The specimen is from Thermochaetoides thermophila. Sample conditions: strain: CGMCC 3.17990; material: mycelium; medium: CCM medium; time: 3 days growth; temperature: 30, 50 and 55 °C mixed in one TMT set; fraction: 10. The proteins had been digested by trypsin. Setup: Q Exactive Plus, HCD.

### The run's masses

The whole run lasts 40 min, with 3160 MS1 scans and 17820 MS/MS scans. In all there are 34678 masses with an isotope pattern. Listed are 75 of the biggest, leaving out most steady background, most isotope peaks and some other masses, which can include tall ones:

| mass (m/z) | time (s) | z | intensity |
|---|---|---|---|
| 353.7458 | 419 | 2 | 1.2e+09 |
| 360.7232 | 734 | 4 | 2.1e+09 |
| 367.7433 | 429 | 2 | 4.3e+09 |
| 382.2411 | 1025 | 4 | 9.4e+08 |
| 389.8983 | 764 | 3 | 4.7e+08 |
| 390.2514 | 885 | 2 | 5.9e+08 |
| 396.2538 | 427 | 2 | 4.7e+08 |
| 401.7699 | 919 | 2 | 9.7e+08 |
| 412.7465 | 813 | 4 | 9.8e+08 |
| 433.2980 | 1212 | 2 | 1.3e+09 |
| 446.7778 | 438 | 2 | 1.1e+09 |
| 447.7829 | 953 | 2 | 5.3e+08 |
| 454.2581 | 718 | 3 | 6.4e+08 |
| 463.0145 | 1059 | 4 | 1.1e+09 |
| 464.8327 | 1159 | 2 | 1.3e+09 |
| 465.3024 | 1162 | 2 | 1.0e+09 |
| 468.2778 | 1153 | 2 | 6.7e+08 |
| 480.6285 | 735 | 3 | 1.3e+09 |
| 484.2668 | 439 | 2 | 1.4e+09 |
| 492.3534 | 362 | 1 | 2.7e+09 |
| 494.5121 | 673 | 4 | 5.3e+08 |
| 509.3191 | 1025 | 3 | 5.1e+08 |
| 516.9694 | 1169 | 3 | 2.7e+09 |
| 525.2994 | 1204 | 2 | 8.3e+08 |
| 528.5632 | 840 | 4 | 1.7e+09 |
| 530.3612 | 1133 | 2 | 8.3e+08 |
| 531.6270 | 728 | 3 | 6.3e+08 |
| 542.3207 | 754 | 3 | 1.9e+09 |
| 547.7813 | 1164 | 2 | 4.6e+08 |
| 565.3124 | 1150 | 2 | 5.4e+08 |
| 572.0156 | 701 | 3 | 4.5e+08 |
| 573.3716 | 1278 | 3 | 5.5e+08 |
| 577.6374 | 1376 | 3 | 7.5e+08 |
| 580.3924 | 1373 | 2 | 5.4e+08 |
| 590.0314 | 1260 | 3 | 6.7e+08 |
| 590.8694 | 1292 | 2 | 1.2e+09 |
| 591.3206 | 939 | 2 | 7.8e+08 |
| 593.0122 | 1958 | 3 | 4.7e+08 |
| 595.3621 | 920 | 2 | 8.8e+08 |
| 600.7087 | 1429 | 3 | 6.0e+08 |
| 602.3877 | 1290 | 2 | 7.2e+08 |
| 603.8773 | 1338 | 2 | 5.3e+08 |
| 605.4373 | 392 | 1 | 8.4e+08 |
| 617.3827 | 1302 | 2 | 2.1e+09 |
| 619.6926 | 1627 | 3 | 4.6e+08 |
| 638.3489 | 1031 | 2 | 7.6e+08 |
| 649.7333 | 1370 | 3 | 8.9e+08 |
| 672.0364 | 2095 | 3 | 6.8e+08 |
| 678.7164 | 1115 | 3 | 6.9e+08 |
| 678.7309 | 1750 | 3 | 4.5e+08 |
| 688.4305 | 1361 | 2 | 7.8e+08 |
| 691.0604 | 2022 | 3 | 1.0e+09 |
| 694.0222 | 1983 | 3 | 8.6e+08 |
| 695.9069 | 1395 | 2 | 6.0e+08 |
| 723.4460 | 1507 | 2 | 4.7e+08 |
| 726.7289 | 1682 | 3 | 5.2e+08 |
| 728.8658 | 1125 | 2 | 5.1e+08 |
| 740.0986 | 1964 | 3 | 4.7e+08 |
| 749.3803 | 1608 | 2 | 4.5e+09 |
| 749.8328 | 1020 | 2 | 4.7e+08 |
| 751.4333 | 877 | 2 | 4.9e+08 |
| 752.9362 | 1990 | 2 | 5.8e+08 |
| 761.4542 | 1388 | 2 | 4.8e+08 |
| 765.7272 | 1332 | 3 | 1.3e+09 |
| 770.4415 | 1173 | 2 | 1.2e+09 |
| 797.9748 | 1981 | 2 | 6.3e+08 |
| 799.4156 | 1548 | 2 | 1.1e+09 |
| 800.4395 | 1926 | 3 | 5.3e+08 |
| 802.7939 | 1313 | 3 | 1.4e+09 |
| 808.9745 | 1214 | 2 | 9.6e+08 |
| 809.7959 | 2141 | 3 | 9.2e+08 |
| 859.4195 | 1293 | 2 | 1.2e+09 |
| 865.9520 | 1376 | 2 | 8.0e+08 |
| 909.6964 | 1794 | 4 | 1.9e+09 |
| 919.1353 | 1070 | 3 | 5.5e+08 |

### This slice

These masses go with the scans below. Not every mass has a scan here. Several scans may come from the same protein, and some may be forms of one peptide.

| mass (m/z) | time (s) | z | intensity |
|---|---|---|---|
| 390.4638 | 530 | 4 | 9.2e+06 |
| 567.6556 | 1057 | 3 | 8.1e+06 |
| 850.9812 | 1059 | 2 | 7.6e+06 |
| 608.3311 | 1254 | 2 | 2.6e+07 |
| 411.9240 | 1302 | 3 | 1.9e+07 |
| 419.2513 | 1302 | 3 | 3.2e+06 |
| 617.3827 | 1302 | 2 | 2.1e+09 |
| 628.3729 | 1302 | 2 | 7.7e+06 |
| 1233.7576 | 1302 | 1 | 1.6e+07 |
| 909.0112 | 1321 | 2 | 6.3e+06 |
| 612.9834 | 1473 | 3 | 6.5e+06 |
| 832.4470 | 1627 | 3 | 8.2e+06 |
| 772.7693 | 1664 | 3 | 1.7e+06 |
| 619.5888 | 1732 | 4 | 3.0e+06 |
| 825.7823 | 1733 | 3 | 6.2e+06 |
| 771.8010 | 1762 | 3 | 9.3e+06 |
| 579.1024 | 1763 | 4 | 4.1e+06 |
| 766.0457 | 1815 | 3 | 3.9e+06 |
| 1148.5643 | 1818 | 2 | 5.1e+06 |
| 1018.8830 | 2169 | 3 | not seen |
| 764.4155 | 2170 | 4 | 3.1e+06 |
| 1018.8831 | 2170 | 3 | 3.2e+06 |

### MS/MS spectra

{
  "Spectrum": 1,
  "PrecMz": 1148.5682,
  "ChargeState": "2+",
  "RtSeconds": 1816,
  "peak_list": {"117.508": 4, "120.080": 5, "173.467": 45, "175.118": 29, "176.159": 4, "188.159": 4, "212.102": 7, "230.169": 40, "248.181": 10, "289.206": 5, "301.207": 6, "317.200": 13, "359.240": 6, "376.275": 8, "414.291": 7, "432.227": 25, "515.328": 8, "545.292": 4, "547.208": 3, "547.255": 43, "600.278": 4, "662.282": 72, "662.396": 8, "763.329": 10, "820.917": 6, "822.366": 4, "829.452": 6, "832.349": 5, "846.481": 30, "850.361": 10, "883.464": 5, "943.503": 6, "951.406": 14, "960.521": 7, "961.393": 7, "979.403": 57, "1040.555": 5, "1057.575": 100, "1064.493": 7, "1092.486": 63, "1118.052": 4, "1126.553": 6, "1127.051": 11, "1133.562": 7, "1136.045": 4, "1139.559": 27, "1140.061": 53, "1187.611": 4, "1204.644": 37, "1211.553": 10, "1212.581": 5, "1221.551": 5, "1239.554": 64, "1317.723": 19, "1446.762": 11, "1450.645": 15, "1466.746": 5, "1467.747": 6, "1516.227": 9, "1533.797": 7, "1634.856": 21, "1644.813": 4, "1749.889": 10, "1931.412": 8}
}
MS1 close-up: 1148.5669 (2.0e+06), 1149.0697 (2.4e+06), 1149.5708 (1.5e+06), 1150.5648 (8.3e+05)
Ions assigned: 175.118 (y1) | 359.240 (y3) | 515.328 (y5) | 662.396 (y6) | 846.481 (y8) | 960.521 (y9) | 1057.575 (y10) | 1204.644 (y11) | 1317.723 (y12) | 1446.762 (y13) | 1533.797 (y14) | 1634.856 (y15) | 1749.889 (y16) | 317.200 (b1) | 432.227 (b2) | 547.255 (b3) | 662.282 (b4) | 763.329 (b5) | 850.361 (b6) | 979.403 (b7) | 1092.486 (b8) | 1239.554 (b9) | 1450.645 (b11) | 829.452 (y8-NH3) | 943.503 (y9-NH3) | 1040.555 (y10-NH3) | 1187.611 (y11-NH3) | 832.349 (b6-H2O) | 961.393 (b7-H2O) | 1221.551 (b9-H2O) | 289.206 (a1) | 822.366 (a6) | 951.406 (a7) | 1064.493 (a8) | 1211.553 (a9) | 1139.559 (precursor-H2O^2+) | 1140.061 (precursor-NH3^2+) | 212.102 (PN internal) | 600.278 (PNPSFG internal) | 120.080 (imm F) | 230.169 (tag ion)
First choice: (tmt)-SDDDTSELFPNPSFGVAIR, very high, 99%

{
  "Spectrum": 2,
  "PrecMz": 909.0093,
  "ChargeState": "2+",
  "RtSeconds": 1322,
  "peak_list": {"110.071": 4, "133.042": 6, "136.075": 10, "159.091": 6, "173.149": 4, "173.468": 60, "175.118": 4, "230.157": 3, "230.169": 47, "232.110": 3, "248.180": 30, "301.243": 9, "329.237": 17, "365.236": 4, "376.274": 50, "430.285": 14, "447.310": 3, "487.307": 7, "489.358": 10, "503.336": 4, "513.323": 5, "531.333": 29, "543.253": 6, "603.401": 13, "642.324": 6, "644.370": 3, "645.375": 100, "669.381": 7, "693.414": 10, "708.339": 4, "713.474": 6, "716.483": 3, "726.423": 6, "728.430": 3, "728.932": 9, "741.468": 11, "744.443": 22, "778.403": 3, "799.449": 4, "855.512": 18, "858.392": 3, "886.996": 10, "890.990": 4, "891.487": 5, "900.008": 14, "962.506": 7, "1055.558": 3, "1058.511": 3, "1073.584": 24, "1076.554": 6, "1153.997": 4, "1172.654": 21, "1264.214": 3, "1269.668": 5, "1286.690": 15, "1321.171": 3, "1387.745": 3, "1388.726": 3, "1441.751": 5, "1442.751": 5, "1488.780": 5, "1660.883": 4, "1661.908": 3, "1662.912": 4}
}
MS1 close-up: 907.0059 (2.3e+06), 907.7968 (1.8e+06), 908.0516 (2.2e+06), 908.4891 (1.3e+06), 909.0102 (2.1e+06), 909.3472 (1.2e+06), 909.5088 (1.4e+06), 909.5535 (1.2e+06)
Ions assigned: 376.274 (y1) | 645.375 (y4) | 744.443 (y5) | 962.506 (y6) | 1076.554 (y7) | 1286.690 (y9) | 1387.745 (y10) | 1488.780 (y11) | 329.237 (b1) | 430.285 (b2) | 531.333 (b3) | 741.468 (b5) | 855.512 (b6) | 1073.584 (b7) | 1172.654 (b8) | 1441.751 (b11) | 1269.668 (y9-NH3) | 513.323 (b3-H2O) | 301.243 (a1) | 503.336 (a3) | 713.474 (a5) | 900.008 (precursor-H2O^2+) | 543.253 (PINW(diox) internal) | 642.324 (PINW(diox)V internal) | 159.091 (imm W) | 230.169 (tag ion) | 1442.751 (b11 iso1)
First choice: (tmt)-VTTPINW(diox)VPGDK(tmt), high, 90%

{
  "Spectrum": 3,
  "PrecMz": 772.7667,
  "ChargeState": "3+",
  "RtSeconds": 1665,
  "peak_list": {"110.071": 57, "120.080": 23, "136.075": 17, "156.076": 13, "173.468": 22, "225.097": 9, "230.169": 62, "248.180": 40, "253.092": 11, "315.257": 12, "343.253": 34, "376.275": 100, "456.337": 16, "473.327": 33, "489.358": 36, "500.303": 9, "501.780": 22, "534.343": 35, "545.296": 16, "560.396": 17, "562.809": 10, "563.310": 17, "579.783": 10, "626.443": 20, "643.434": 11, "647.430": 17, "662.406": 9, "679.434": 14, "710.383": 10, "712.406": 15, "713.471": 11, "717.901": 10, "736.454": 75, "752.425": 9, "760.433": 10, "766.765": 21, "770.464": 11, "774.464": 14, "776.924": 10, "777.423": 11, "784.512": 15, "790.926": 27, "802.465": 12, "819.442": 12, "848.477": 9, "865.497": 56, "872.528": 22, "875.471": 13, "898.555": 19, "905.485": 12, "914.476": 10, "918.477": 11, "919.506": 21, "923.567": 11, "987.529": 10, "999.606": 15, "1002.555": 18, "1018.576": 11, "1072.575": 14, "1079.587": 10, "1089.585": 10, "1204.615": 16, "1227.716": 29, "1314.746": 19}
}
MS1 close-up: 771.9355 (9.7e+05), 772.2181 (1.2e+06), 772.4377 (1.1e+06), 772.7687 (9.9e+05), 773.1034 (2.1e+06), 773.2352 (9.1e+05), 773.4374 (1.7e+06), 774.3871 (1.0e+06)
Ions assigned: 376.275 (y1) | 489.358 (y2) | 679.434 (y3) | 736.454 (y4) | 865.497 (y5) | 1002.555 (y6) | 501.780 (y6^2+) | 1089.585 (y7) | 545.296 (y7^2+) | 1204.615 (y8) | 987.529 (y16^2+) | 343.253 (b1) | 456.337 (b2) | 626.443 (b4) | 713.471 (b5) | 784.512 (b6) | 898.555 (b7) | 999.606 (b8) | 1227.716 (b10) | 1314.746 (b11) | 790.926 (b13^2+) | 819.442 (b14^2+) | 914.476 (b15^2+) | 662.406 (y3-NH3) | 848.477 (y5-NH3) | 315.257 (a1) | 766.765 (precursor-H2O^3+) | 225.097 (SH internal) | 110.071 (imm H) | 230.169 (tag ion)
First choice: (tmt)-LIGLSANTLDSHEGW(kyn)IK(tmt), high, 90%

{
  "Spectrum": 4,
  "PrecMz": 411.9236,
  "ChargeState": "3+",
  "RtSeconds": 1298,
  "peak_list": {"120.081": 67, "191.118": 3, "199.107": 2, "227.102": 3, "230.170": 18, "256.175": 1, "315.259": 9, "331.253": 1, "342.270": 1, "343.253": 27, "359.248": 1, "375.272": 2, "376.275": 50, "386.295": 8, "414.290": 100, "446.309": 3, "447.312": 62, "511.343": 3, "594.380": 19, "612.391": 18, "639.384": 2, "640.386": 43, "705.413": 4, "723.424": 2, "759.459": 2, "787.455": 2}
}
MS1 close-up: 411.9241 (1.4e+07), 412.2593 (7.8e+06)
Ions assigned: 376.275 (y1) | 447.312 (y2) | 594.380 (y3) | 723.424 (y4) | 343.253 (b1) | 414.290 (b2) | 511.343 (b3) | 640.386 (b4) | 787.455 (b5) | 359.248 (y1-NH3) | 705.413 (y4-H2O) | 315.259 (a1) | 386.295 (a2) | 612.391 (a4) | 759.459 (a5) | 199.107 (PE-CO internal) | 227.102 (PE internal) | 120.081 (imm F) | 230.170 (tag ion)
First choice: (tmt)-LAPEFAK(tmt), very high, 99%

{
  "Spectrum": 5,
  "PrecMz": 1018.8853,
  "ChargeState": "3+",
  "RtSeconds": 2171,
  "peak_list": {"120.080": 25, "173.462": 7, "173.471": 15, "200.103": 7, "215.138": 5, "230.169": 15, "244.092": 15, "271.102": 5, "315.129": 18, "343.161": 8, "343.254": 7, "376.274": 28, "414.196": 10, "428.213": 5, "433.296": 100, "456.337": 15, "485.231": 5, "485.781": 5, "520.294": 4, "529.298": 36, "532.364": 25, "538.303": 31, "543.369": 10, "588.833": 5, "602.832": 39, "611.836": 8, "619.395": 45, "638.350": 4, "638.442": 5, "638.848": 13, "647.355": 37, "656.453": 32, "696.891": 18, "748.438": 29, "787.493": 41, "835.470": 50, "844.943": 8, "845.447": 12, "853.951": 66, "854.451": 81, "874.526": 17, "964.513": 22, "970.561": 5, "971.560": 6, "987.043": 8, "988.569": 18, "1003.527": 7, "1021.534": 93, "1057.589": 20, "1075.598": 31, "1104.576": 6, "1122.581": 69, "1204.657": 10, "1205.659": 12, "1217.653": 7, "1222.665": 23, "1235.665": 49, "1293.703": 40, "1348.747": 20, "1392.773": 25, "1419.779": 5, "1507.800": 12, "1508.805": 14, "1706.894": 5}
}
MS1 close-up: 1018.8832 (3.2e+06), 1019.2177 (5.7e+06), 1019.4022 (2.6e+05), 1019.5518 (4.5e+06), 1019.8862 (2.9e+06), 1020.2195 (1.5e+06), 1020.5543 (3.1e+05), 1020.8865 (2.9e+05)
Ions assigned: 376.274 (y1) | 433.296 (y2) | 532.364 (y3) | 619.395 (y4) | 748.438 (y5) | 835.470 (y6) | 964.513 (y7) | 1021.534 (y8) | 1122.581 (y9) | 1235.665 (y10) | 1348.747 (y11) | 1419.779 (y12) | 343.254 (b1) | 456.337 (b2) | 543.369 (b3) | 656.453 (b4) | 787.493 (b5) | 874.526 (b6) | 988.569 (b7) | 1075.598 (b8) | 1222.665 (b9) | 1293.703 (b10) | 1392.773 (b11) | 1507.800 (b12) | 1706.894 (b14) | 1003.527 (y8-H2O) | 1104.576 (y9-H2O) | 1217.653 (y10-H2O) | 638.442 (b4-H2O) | 970.561 (b7-H2O) | 1057.589 (b8-H2O) | 1204.657 (b9-H2O) | 200.103 (QA internal) | 215.138 (LT internal) | 244.092 (DQ internal) | 315.129 (DQA internal) | 343.161 (VDQ internal) | 414.196 (AVDQ internal) | 428.213 (DQAI internal) | 120.080 (imm F) | 230.169 (tag ion) | 1205.659 (b9-H2O iso1) | 1508.805 (b12 iso1)
First choice: (tmt)-LISIMSNSFAVDQAILTGESESVGK(tmt), very high, 99%

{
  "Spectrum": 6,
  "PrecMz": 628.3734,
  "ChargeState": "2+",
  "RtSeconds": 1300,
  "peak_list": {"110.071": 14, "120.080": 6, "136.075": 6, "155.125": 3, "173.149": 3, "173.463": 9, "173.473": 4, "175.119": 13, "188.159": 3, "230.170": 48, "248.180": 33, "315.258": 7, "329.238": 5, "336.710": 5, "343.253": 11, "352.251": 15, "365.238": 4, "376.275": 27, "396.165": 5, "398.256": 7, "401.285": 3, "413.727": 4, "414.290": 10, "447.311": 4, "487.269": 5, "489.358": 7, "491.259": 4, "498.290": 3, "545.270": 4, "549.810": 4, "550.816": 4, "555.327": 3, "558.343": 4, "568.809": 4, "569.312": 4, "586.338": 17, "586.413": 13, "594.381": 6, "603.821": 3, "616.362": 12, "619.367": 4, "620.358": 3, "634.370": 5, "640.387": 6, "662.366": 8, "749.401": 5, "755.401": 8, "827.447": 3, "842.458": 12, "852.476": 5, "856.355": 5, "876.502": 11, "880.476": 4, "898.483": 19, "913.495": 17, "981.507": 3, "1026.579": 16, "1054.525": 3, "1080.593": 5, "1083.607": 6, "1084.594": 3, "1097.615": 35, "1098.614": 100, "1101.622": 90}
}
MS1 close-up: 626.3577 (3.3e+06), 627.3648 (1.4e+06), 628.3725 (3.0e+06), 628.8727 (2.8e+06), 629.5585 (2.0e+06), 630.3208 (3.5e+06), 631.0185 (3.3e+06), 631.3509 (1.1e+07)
Relative to scan 4, the neutral mass is about 21.98 Da heavier. Shared peaks include scan 4's b1, b2, y1, y2 and y3. Moved by the same mass: that scan's b4 to 662.366.
Ions assigned: 376.275 (y1) | 447.311 (y2) | 594.381 (y3) | 842.458 (y5) | 913.495 (y6) | 343.253 (b1) | 414.290 (b2) | 662.366 (b4) | 880.476 (b6) | 315.258 (a1) | 634.370 (a4) | 852.476 (a6) | 619.367 (precursor-H2O^2+) | 120.080 (imm F) | 230.170 (tag ion)
First choice: (tmt)-LAPEFAK(tmt) with a sodium ion in place of a proton (+21.982 Da); the site is not settled, high, 90%

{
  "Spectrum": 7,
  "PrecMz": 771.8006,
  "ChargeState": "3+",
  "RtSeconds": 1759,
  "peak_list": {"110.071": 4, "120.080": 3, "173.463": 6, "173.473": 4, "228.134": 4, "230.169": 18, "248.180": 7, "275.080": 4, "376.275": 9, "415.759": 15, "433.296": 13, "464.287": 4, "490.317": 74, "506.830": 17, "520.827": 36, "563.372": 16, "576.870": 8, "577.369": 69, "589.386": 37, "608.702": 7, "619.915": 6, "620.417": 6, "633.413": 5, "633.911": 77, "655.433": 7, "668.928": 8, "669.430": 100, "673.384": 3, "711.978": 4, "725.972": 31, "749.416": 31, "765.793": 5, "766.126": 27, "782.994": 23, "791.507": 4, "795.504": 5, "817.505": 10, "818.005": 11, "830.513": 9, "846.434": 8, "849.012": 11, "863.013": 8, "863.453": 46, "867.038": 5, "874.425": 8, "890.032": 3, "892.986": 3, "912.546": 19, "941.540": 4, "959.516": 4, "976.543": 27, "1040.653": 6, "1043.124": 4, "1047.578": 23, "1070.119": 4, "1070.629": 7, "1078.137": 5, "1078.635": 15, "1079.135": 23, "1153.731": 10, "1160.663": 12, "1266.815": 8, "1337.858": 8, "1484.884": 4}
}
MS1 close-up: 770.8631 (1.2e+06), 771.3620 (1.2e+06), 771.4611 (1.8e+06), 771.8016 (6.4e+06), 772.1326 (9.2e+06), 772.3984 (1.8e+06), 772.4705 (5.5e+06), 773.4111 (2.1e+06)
Ions assigned: 376.275 (y1) | 433.296 (y2) | 490.317 (y3) | 589.386 (y4) | 749.416 (y5) | 863.453 (y6) | 976.543 (y7) | 1047.578 (y8) | 1160.663 (y9) | 830.513 (b4) | 415.759 (b4^2+) | 464.287 (b5^2+) | 1040.653 (b6) | 520.827 (b6^2+) | 1153.731 (b7) | 577.369 (b7^2+) | 1266.815 (b8) | 633.911 (b8^2+) | 1337.858 (b9) | 669.430 (b9^2+) | 725.972 (b10^2+) | 782.994 (b11^2+) | 863.013 (b12^2+) | 912.546 (b13^2+) | 846.434 (y6-NH3) | 959.516 (y7-NH3) | 765.793 (precursor-H2O^3+) | 766.126 (precursor-NH3^3+) | 228.134 (LN internal) | 275.080 (NC(cam) internal) | 230.169 (tag ion)
First choice: (tmt)-GGK(tmt)EPLLLALNC(cam)VGGK(tmt), very high, 99%

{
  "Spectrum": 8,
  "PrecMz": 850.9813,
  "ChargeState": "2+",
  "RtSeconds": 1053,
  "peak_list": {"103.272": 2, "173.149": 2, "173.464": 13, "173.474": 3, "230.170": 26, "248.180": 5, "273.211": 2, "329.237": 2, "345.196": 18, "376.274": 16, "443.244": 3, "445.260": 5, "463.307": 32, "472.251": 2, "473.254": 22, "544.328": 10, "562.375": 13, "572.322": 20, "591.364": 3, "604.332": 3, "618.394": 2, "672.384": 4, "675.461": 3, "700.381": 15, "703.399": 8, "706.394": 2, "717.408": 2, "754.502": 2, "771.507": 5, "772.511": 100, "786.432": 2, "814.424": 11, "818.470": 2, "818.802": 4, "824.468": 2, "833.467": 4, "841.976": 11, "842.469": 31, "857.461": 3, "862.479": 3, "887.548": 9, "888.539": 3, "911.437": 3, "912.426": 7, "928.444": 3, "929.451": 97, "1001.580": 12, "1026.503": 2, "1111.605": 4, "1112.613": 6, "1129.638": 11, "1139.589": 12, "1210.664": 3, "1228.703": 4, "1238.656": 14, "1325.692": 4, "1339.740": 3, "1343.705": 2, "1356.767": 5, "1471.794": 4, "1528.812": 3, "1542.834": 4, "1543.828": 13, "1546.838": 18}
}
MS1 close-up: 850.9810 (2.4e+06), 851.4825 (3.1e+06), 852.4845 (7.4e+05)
Ions assigned: 376.274 (y1) | 463.307 (y2) | 562.375 (y3) | 675.461 (y4) | 772.511 (y5) | 1001.580 (y7) | 1129.638 (y8) | 1228.703 (y9) | 1356.767 (y10) | 345.196 (b1) | 473.254 (b2) | 572.322 (b3) | 700.381 (b4) | 814.424 (b5) | 929.451 (b6) | 1026.503 (b7) | 1139.589 (b8) | 1238.656 (b9) | 1325.692 (b10) | 754.502 (y5-H2O) | 1112.613 (y8-NH3) | 1339.740 (y10-NH3) | 911.437 (b6-H2O) | 912.426 (b6-NH3) | 445.260 (a2) | 544.328 (a3) | 672.384 (a4) | 786.432 (a5) | 1210.664 (a9) | 841.976 (precursor-H2O^2+) | 842.469 (precursor-NH3^2+) | 230.170 (tag ion)
First choice: (tmt)-DQVQNDPLVSK(tmt), very high, 99%

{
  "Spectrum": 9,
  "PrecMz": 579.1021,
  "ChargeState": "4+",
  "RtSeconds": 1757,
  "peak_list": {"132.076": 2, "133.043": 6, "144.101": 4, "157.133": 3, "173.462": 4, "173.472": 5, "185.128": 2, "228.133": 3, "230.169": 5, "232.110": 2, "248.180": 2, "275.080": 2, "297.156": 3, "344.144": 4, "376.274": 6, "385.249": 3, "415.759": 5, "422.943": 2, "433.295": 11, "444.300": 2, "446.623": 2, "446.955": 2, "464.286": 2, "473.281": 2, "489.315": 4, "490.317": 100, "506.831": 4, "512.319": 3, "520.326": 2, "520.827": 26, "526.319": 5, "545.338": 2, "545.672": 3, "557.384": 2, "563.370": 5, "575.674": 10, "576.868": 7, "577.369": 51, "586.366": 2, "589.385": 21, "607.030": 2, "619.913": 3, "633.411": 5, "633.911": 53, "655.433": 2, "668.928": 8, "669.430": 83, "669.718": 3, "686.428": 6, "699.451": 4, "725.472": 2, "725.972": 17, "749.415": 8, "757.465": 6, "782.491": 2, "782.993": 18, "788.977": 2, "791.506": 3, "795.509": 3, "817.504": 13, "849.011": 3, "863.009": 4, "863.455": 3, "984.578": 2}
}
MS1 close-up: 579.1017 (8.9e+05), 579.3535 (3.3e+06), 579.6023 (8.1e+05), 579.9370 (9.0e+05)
The same neutral mass as scan 7, in a different charge state and at about the same time. The peaks in common include scan 7's b11^2+, b12^2+, y1, y2, y3, y4, y5 and y6.
Ions assigned: 376.274 (y1) | 433.295 (y2) | 490.317 (y3) | 589.385 (y4) | 749.415 (y5) | 863.455 (y6) | 415.759 (b4^2+) | 464.286 (b5^2+) | 520.827 (b6^2+) | 577.369 (b7^2+) | 633.911 (b8^2+) | 669.430 (b9^2+) | 725.972 (b10^2+) | 782.993 (b11^2+) | 863.009 (b12^2+) | 512.319 (b6-NH3^2+) | 157.133 (LA-CO internal) | 185.128 (LA internal) | 228.133 (LN internal) | 275.080 (NC(cam) internal) | 133.043 (imm C(cam)) | 230.169 (tag ion)
First choice: (tmt)-GGK(tmt)EPLLLALNC(cam)VGGK(tmt), very high, 99%

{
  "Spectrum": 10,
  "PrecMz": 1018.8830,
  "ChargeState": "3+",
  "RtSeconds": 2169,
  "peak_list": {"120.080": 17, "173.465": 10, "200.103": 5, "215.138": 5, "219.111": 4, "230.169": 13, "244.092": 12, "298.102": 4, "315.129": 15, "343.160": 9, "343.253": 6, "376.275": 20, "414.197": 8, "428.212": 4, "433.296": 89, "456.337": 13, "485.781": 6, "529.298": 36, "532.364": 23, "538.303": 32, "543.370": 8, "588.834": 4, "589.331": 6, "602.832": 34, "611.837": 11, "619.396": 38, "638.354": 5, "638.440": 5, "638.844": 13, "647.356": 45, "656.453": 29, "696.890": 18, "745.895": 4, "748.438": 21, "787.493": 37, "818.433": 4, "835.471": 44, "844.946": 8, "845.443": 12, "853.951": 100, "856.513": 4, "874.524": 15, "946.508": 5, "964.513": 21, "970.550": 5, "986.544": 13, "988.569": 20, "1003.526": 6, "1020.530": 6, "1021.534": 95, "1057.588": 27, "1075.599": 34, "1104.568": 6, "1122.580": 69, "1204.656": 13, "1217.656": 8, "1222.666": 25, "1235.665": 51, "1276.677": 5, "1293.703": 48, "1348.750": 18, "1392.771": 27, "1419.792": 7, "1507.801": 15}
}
The same precursor as scan 5 and at about the same time. Recurring here: that scan's y5, y6, y7, y8, y9, y10, y11 and y12.
Ions assigned: 376.275 (y1) | 433.296 (y2) | 532.364 (y3) | 619.396 (y4) | 748.438 (y5) | 835.471 (y6) | 964.513 (y7) | 1021.534 (y8) | 1122.580 (y9) | 1235.665 (y10) | 1348.750 (y11) | 1419.792 (y12) | 343.253 (b1) | 456.337 (b2) | 543.370 (b3) | 656.453 (b4) | 787.493 (b5) | 874.524 (b6) | 988.569 (b7) | 1075.599 (b8) | 1222.666 (b9) | 1293.703 (b10) | 1392.771 (b11) | 1507.801 (b12) | 946.508 (y7-H2O) | 1003.526 (y8-H2O) | 1104.568 (y9-H2O) | 1217.656 (y10-H2O) | 638.440 (b4-H2O) | 856.513 (b6-H2O) | 970.550 (b7-H2O) | 1057.588 (b8-H2O) | 1204.656 (b9-H2O) | 1276.677 (b10-NH3) | 200.103 (QA internal) | 215.138 (LT internal) | 219.111 (FA internal) | 244.092 (DQ internal) | 315.129 (DQA internal) | 343.160 (VDQ internal) | 414.197 (AVDQ internal) | 428.212 (DQAI internal) | 120.080 (imm F) | 230.169 (tag ion)
First choice: (tmt)-LISIMSNSFAVDQAILTGESESVGK(tmt), very high, 99%

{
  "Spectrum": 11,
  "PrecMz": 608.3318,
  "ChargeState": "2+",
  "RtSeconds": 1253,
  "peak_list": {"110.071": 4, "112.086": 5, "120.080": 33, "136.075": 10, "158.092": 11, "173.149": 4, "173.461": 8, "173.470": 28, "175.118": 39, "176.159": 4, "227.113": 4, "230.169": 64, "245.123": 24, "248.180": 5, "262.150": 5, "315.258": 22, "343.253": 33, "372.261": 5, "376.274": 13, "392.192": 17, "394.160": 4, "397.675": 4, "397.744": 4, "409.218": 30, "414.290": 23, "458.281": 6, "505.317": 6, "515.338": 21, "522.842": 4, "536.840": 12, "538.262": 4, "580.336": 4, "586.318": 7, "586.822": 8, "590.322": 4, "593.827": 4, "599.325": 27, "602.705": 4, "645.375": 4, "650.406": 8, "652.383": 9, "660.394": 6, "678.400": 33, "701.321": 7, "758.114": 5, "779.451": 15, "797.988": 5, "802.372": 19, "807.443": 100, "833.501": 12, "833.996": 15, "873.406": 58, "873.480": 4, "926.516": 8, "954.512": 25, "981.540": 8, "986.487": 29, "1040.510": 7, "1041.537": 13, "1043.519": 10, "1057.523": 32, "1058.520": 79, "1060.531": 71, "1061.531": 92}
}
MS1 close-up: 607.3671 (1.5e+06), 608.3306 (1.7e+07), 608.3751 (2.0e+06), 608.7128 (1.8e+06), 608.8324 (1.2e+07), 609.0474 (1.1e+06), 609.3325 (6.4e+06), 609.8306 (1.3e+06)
Ions assigned: 175.118 (y1) | 262.150 (y2) | 409.218 (y3) | 538.262 (y4) | 701.321 (y5) | 802.372 (y6) | 873.406 (y7) | 343.253 (b1) | 414.290 (b2) | 515.338 (b3) | 678.400 (b4) | 807.443 (b5) | 954.512 (b6) | 1041.537 (b7) | 158.092 (y1-NH3) | 245.123 (y2-NH3) | 392.192 (y3-NH3) | 660.394 (b4-H2O) | 315.258 (a1) | 650.406 (a4) | 779.451 (a5) | 926.516 (a6) | 599.325 (precursor-H2O^2+) | 394.160 (TYE internal) | 112.086 (imm R-NH3) | 120.080 (imm F) | 136.075 (imm Y) | 230.169 (tag ion)
First choice: (tmt)-LATYEFSR, very high, 99%

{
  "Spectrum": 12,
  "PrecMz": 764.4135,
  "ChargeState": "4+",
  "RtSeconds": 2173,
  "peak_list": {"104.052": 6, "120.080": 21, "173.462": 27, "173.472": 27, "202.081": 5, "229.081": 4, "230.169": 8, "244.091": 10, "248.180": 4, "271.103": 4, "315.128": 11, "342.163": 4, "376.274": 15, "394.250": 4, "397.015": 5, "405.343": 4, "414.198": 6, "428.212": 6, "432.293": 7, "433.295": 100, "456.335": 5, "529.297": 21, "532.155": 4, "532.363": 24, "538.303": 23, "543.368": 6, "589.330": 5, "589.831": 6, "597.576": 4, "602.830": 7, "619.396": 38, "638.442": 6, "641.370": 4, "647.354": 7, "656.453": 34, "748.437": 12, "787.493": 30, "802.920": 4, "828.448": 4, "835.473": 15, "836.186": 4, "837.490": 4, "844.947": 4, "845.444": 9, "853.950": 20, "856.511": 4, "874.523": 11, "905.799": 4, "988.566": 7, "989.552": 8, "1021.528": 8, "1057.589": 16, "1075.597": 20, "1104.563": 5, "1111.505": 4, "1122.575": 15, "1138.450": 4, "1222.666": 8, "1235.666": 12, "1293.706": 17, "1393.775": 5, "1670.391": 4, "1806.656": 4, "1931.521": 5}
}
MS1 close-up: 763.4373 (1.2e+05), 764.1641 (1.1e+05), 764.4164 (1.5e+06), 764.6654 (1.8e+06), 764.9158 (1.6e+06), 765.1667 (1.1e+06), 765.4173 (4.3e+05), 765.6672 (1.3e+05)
Same neutral mass as scan 10, in a different charge state and at about the same time. Recurring here: that scan's y2, y3, y4, y5, y6, y8, y9 and y10.
Ions assigned: 376.274 (y1) | 433.295 (y2) | 532.363 (y3) | 619.396 (y4) | 748.437 (y5) | 835.473 (y6) | 1021.528 (y8) | 1122.575 (y9) | 1235.666 (y10) | 456.335 (b2) | 543.368 (b3) | 656.453 (b4) | 787.493 (b5) | 874.523 (b6) | 988.566 (b7) | 1075.597 (b8) | 1222.666 (b9) | 1293.706 (b10) | 1104.563 (y9-H2O) | 638.442 (b4-H2O) | 856.511 (b6-H2O) | 1057.589 (b8-H2O) | 202.081 (SN internal) | 244.091 (DQ internal) | 315.128 (DQA internal) | 414.198 (AVDQ internal) | 428.212 (DQAI internal) | 104.052 (imm M) | 120.080 (imm F) | 230.169 (tag ion)
First choice: (tmt)-LISIMSNSFAVDQAILTGESESVGK(tmt), very high, 99%

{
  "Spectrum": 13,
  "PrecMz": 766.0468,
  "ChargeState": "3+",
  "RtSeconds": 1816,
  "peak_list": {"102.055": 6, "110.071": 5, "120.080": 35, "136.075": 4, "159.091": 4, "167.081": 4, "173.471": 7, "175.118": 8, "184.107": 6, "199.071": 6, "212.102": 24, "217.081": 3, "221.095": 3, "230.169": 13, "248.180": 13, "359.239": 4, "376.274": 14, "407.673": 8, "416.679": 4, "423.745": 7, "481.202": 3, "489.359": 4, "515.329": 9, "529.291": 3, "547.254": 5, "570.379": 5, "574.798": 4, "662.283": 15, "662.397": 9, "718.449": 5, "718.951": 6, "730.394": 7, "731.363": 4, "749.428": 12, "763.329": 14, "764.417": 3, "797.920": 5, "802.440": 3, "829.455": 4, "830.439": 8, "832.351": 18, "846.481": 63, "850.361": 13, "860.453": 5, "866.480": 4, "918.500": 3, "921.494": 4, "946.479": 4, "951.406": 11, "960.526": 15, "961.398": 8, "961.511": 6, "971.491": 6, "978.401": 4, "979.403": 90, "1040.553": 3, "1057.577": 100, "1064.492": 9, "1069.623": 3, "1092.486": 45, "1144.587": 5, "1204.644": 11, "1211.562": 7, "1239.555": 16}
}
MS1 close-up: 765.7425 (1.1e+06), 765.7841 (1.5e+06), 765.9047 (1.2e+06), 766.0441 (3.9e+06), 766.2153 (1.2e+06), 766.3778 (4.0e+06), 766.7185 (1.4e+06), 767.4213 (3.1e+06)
The same neutral mass as scan 1, at another charge and at about the same time. Shared peaks include that scan's y1, y3, y5, y6, y8, y9, y10 and y11.
Ions assigned: 175.118 (y1) | 359.239 (y3) | 515.329 (y5) | 662.397 (y6) | 749.428 (y7) | 846.481 (y8) | 423.745 (y8^2+) | 960.526 (y9) | 1057.577 (y10) | 529.291 (y10^2+) | 1204.644 (y11) | 547.254 (b3) | 662.283 (b4) | 763.329 (b5) | 850.361 (b6) | 979.403 (b7) | 1092.486 (b8) | 1239.555 (b9) | 829.455 (y8-NH3) | 1040.553 (y10-NH3) | 832.351 (b6-H2O) | 961.398 (b7-H2O) | 951.406 (a7) | 1064.492 (a8) | 1211.562 (a9) | 184.107 (PN-CO internal) | 199.071 (DT-H2O internal) | 212.102 (PN internal) | 217.081 (DT internal) | 102.055 (imm E) | 120.080 (imm F) | 230.169 (tag ion)
First choice: (tmt)-SDDDTSELFPNPSFGVAIR, very high, 99%

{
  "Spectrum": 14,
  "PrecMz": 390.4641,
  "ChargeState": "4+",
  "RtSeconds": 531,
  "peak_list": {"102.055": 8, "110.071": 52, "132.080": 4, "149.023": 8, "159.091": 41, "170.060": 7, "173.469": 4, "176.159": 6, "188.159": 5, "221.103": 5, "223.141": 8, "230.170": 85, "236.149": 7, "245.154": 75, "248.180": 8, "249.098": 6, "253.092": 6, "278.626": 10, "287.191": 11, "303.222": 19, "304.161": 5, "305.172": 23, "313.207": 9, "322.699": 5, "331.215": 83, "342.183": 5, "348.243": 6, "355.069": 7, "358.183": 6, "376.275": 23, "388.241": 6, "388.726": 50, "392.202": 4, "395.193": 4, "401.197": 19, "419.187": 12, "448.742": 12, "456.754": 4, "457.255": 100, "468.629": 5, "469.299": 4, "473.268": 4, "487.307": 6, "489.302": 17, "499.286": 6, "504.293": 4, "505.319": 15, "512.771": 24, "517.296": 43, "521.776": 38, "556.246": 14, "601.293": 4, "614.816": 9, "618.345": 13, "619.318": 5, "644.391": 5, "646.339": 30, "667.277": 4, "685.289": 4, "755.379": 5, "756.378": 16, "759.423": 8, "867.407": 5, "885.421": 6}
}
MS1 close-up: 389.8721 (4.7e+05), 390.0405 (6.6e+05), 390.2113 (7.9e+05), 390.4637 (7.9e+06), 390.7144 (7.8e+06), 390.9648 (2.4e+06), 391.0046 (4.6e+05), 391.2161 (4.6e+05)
Ions assigned: 376.275 (y1) | 505.319 (y2) | 388.726 (y4^2+) | 457.255 (y5^2+) | 305.172 (y5^3+) | 521.776 (y6^2+) | 614.816 (y7^2+) | 331.215 (b1) | 517.296 (b2) | 646.339 (b3) | 392.202 (b4^2+) | 395.193 (b7^3+) | 487.307 (y2-H2O) | 644.391 (y3-NH3) | 322.699 (y3-NH3^2+) | 759.423 (y4-NH3) | 448.742 (y5-NH3^2+) | 512.771 (y6-H2O^2+) | 499.286 (b2-H2O) | 303.222 (a1) | 489.302 (a2) | 618.345 (a3) | 253.092 (HD internal) | 102.055 (imm E) | 110.071 (imm H) | 159.091 (imm W) | 230.170 (tag ion)
First choice: (tmt)-TWEHDREK(tmt), very high, 99%

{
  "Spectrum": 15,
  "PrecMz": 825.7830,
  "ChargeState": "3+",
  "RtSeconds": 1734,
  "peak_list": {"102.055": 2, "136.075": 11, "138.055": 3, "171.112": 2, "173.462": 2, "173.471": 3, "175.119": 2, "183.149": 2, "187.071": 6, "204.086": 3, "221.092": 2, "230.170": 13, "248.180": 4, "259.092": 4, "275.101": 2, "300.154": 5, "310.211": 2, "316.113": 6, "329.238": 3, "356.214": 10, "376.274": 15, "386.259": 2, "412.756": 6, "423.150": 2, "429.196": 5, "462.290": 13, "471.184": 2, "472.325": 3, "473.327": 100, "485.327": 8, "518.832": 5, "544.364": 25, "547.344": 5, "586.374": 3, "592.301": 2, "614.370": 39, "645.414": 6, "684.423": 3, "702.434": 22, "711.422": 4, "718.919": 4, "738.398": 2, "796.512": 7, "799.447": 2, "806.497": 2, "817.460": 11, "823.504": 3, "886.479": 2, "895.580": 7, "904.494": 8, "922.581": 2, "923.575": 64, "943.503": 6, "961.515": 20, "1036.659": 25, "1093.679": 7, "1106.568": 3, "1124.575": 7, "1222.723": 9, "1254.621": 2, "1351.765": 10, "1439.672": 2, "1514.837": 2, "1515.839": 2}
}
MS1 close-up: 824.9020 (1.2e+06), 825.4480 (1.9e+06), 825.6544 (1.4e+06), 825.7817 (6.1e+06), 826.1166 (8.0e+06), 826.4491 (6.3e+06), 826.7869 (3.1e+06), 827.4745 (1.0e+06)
Ions assigned: 376.274 (y1) | 473.327 (y2) | 544.364 (y3) | 645.414 (y4) | 702.434 (y5) | 817.460 (y6) | 904.494 (y7) | 961.515 (y8) | 1124.575 (y9) | 1439.672 (y12) | 329.238 (b1) | 386.259 (b2) | 485.327 (b3) | 614.370 (b4) | 711.422 (b5) | 923.575 (b7) | 1036.659 (b8) | 1093.679 (b9) | 1222.723 (b10) | 1351.765 (b11) | 1514.837 (b12) | 684.423 (y5-H2O) | 799.447 (y6-H2O) | 886.479 (y7-H2O) | 943.503 (y8-H2O) | 1106.568 (y9-H2O) | 806.497 (b6-H2O) | 586.374 (a4) | 895.580 (a7) | 171.112 (LG internal) | 187.071 (GE internal) | 221.092 (YG internal) | 259.092 (EE internal) | 300.154 (LGE internal) | 310.211 (PLV internal) | 316.113 (GEE internal) | 423.150 (YGSD internal) | 429.196 (LGEE internal) | 102.055 (imm E) | 136.075 (imm Y) | 230.170 (tag ion) | 1515.839 (b12 iso1)
First choice: (tmt)-VGVEPLVLGEEYGSDGTAPK(tmt), very high, 99%

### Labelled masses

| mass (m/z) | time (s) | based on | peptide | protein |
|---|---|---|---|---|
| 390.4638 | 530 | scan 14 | (tmt)-TWEHDREK(tmt) | MYND-type domain-containing protein (G0S2W8) |
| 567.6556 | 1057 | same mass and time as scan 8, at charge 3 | (tmt)-DQVQNDPLVSK(tmt) | Calcium-transporting ATPase (G0SBN4) |
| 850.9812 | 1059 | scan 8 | (tmt)-DQVQNDPLVSK(tmt) | Calcium-transporting ATPase (G0SBN4) |
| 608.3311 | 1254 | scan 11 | (tmt)-LATYEFSR | Calcium-transporting ATPase (G0SBN4) |
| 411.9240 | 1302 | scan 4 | (tmt)-LAPEFAK(tmt) | Putative mitochondrial peroxiredoxin prx1 protein (G0SAT5) |
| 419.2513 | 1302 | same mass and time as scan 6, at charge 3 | (tmt)-LAPEFAK(tmt) plus a sodium ion in place of a proton (+21.982 Da), site not determined | Putative mitochondrial peroxiredoxin prx1 protein (G0SAT5) |
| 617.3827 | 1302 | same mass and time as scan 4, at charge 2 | (tmt)-LAPEFAK(tmt) | Putative mitochondrial peroxiredoxin prx1 protein (G0SAT5) |
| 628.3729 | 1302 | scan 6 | (tmt)-LAPEFAK(tmt) with a sodium ion in place of a proton (+21.982 Da); the site is not settled | Putative mitochondrial peroxiredoxin prx1 protein (G0SAT5) |
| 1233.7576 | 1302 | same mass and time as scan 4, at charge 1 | (tmt)-LAPEFAK(tmt) | Putative mitochondrial peroxiredoxin prx1 protein (G0SAT5) |
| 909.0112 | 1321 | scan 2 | (tmt)-VTTPINW(diox)VPGDK(tmt) | Putative mitochondrial peroxiredoxin prx1 protein (G0SAT5) |
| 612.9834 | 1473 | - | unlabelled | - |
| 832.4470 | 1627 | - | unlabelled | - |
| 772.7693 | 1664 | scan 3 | (tmt)-LIGLSANTLDSHEGW(kyn)IK(tmt) | Putative mitochondrial peroxiredoxin prx1 protein (G0SAT5) |
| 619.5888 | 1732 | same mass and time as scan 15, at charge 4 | (tmt)-VGVEPLVLGEEYGSDGTAPK(tmt) | MYND-type domain-containing protein (G0S2W8) |
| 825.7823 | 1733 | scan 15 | (tmt)-VGVEPLVLGEEYGSDGTAPK(tmt) | MYND-type domain-containing protein (G0S2W8) |
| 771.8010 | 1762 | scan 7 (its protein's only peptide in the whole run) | (tmt)-GGK(tmt)EPLLLALNC(cam)VGGK(tmt) | enoyl-[acyl-carrier-protein] reductase (G0S1D9) (rests on one peptide) |
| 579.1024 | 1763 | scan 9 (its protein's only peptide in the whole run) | (tmt)-GGK(tmt)EPLLLALNC(cam)VGGK(tmt) | enoyl-[acyl-carrier-protein] reductase (G0S1D9) (rests on one peptide) |
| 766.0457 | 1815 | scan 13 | (tmt)-SDDDTSELFPNPSFGVAIR | MYND-type domain-containing protein (G0S2W8) |
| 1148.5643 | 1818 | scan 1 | (tmt)-SDDDTSELFPNPSFGVAIR | MYND-type domain-containing protein (G0S2W8) |
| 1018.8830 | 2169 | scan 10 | (tmt)-LISIMSNSFAVDQAILTGESESVGK(tmt) | Calcium-transporting ATPase (G0SBN4) |
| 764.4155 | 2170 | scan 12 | (tmt)-LISIMSNSFAVDQAILTGESESVGK(tmt) | Calcium-transporting ATPase (G0SBN4) |
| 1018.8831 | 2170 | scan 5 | (tmt)-LISIMSNSFAVDQAILTGESESVGK(tmt) | Calcium-transporting ATPase (G0SBN4) |

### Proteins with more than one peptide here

- Scans 1, 13, 14 and 15: 3 peptides of MYND-type domain-containing protein (CTHT_0018760, G0S2W8, Chaetomium thermophilum). These scans cover residues 220-238, 339-358 and 1089-1096 of its 1298 residues.
- Scans 2, 3, 4 and 6: 3 peptides of Putative mitochondrial peroxiredoxin prx1 protein (CTHT_0047710, G0SAT5, Chaetomium thermophilum). These scans cover residues 62-68, 73-89 and 179-190 of its 225 residues.
- Scans 5, 8, 10, 11 and 12: 3 peptides of Calcium-transporting ATPase (CTHT_0054200, G0SBN4, Chaetomium thermophilum). These scans cover residues 162-186, 476-483 and 556-566 of its 995 residues.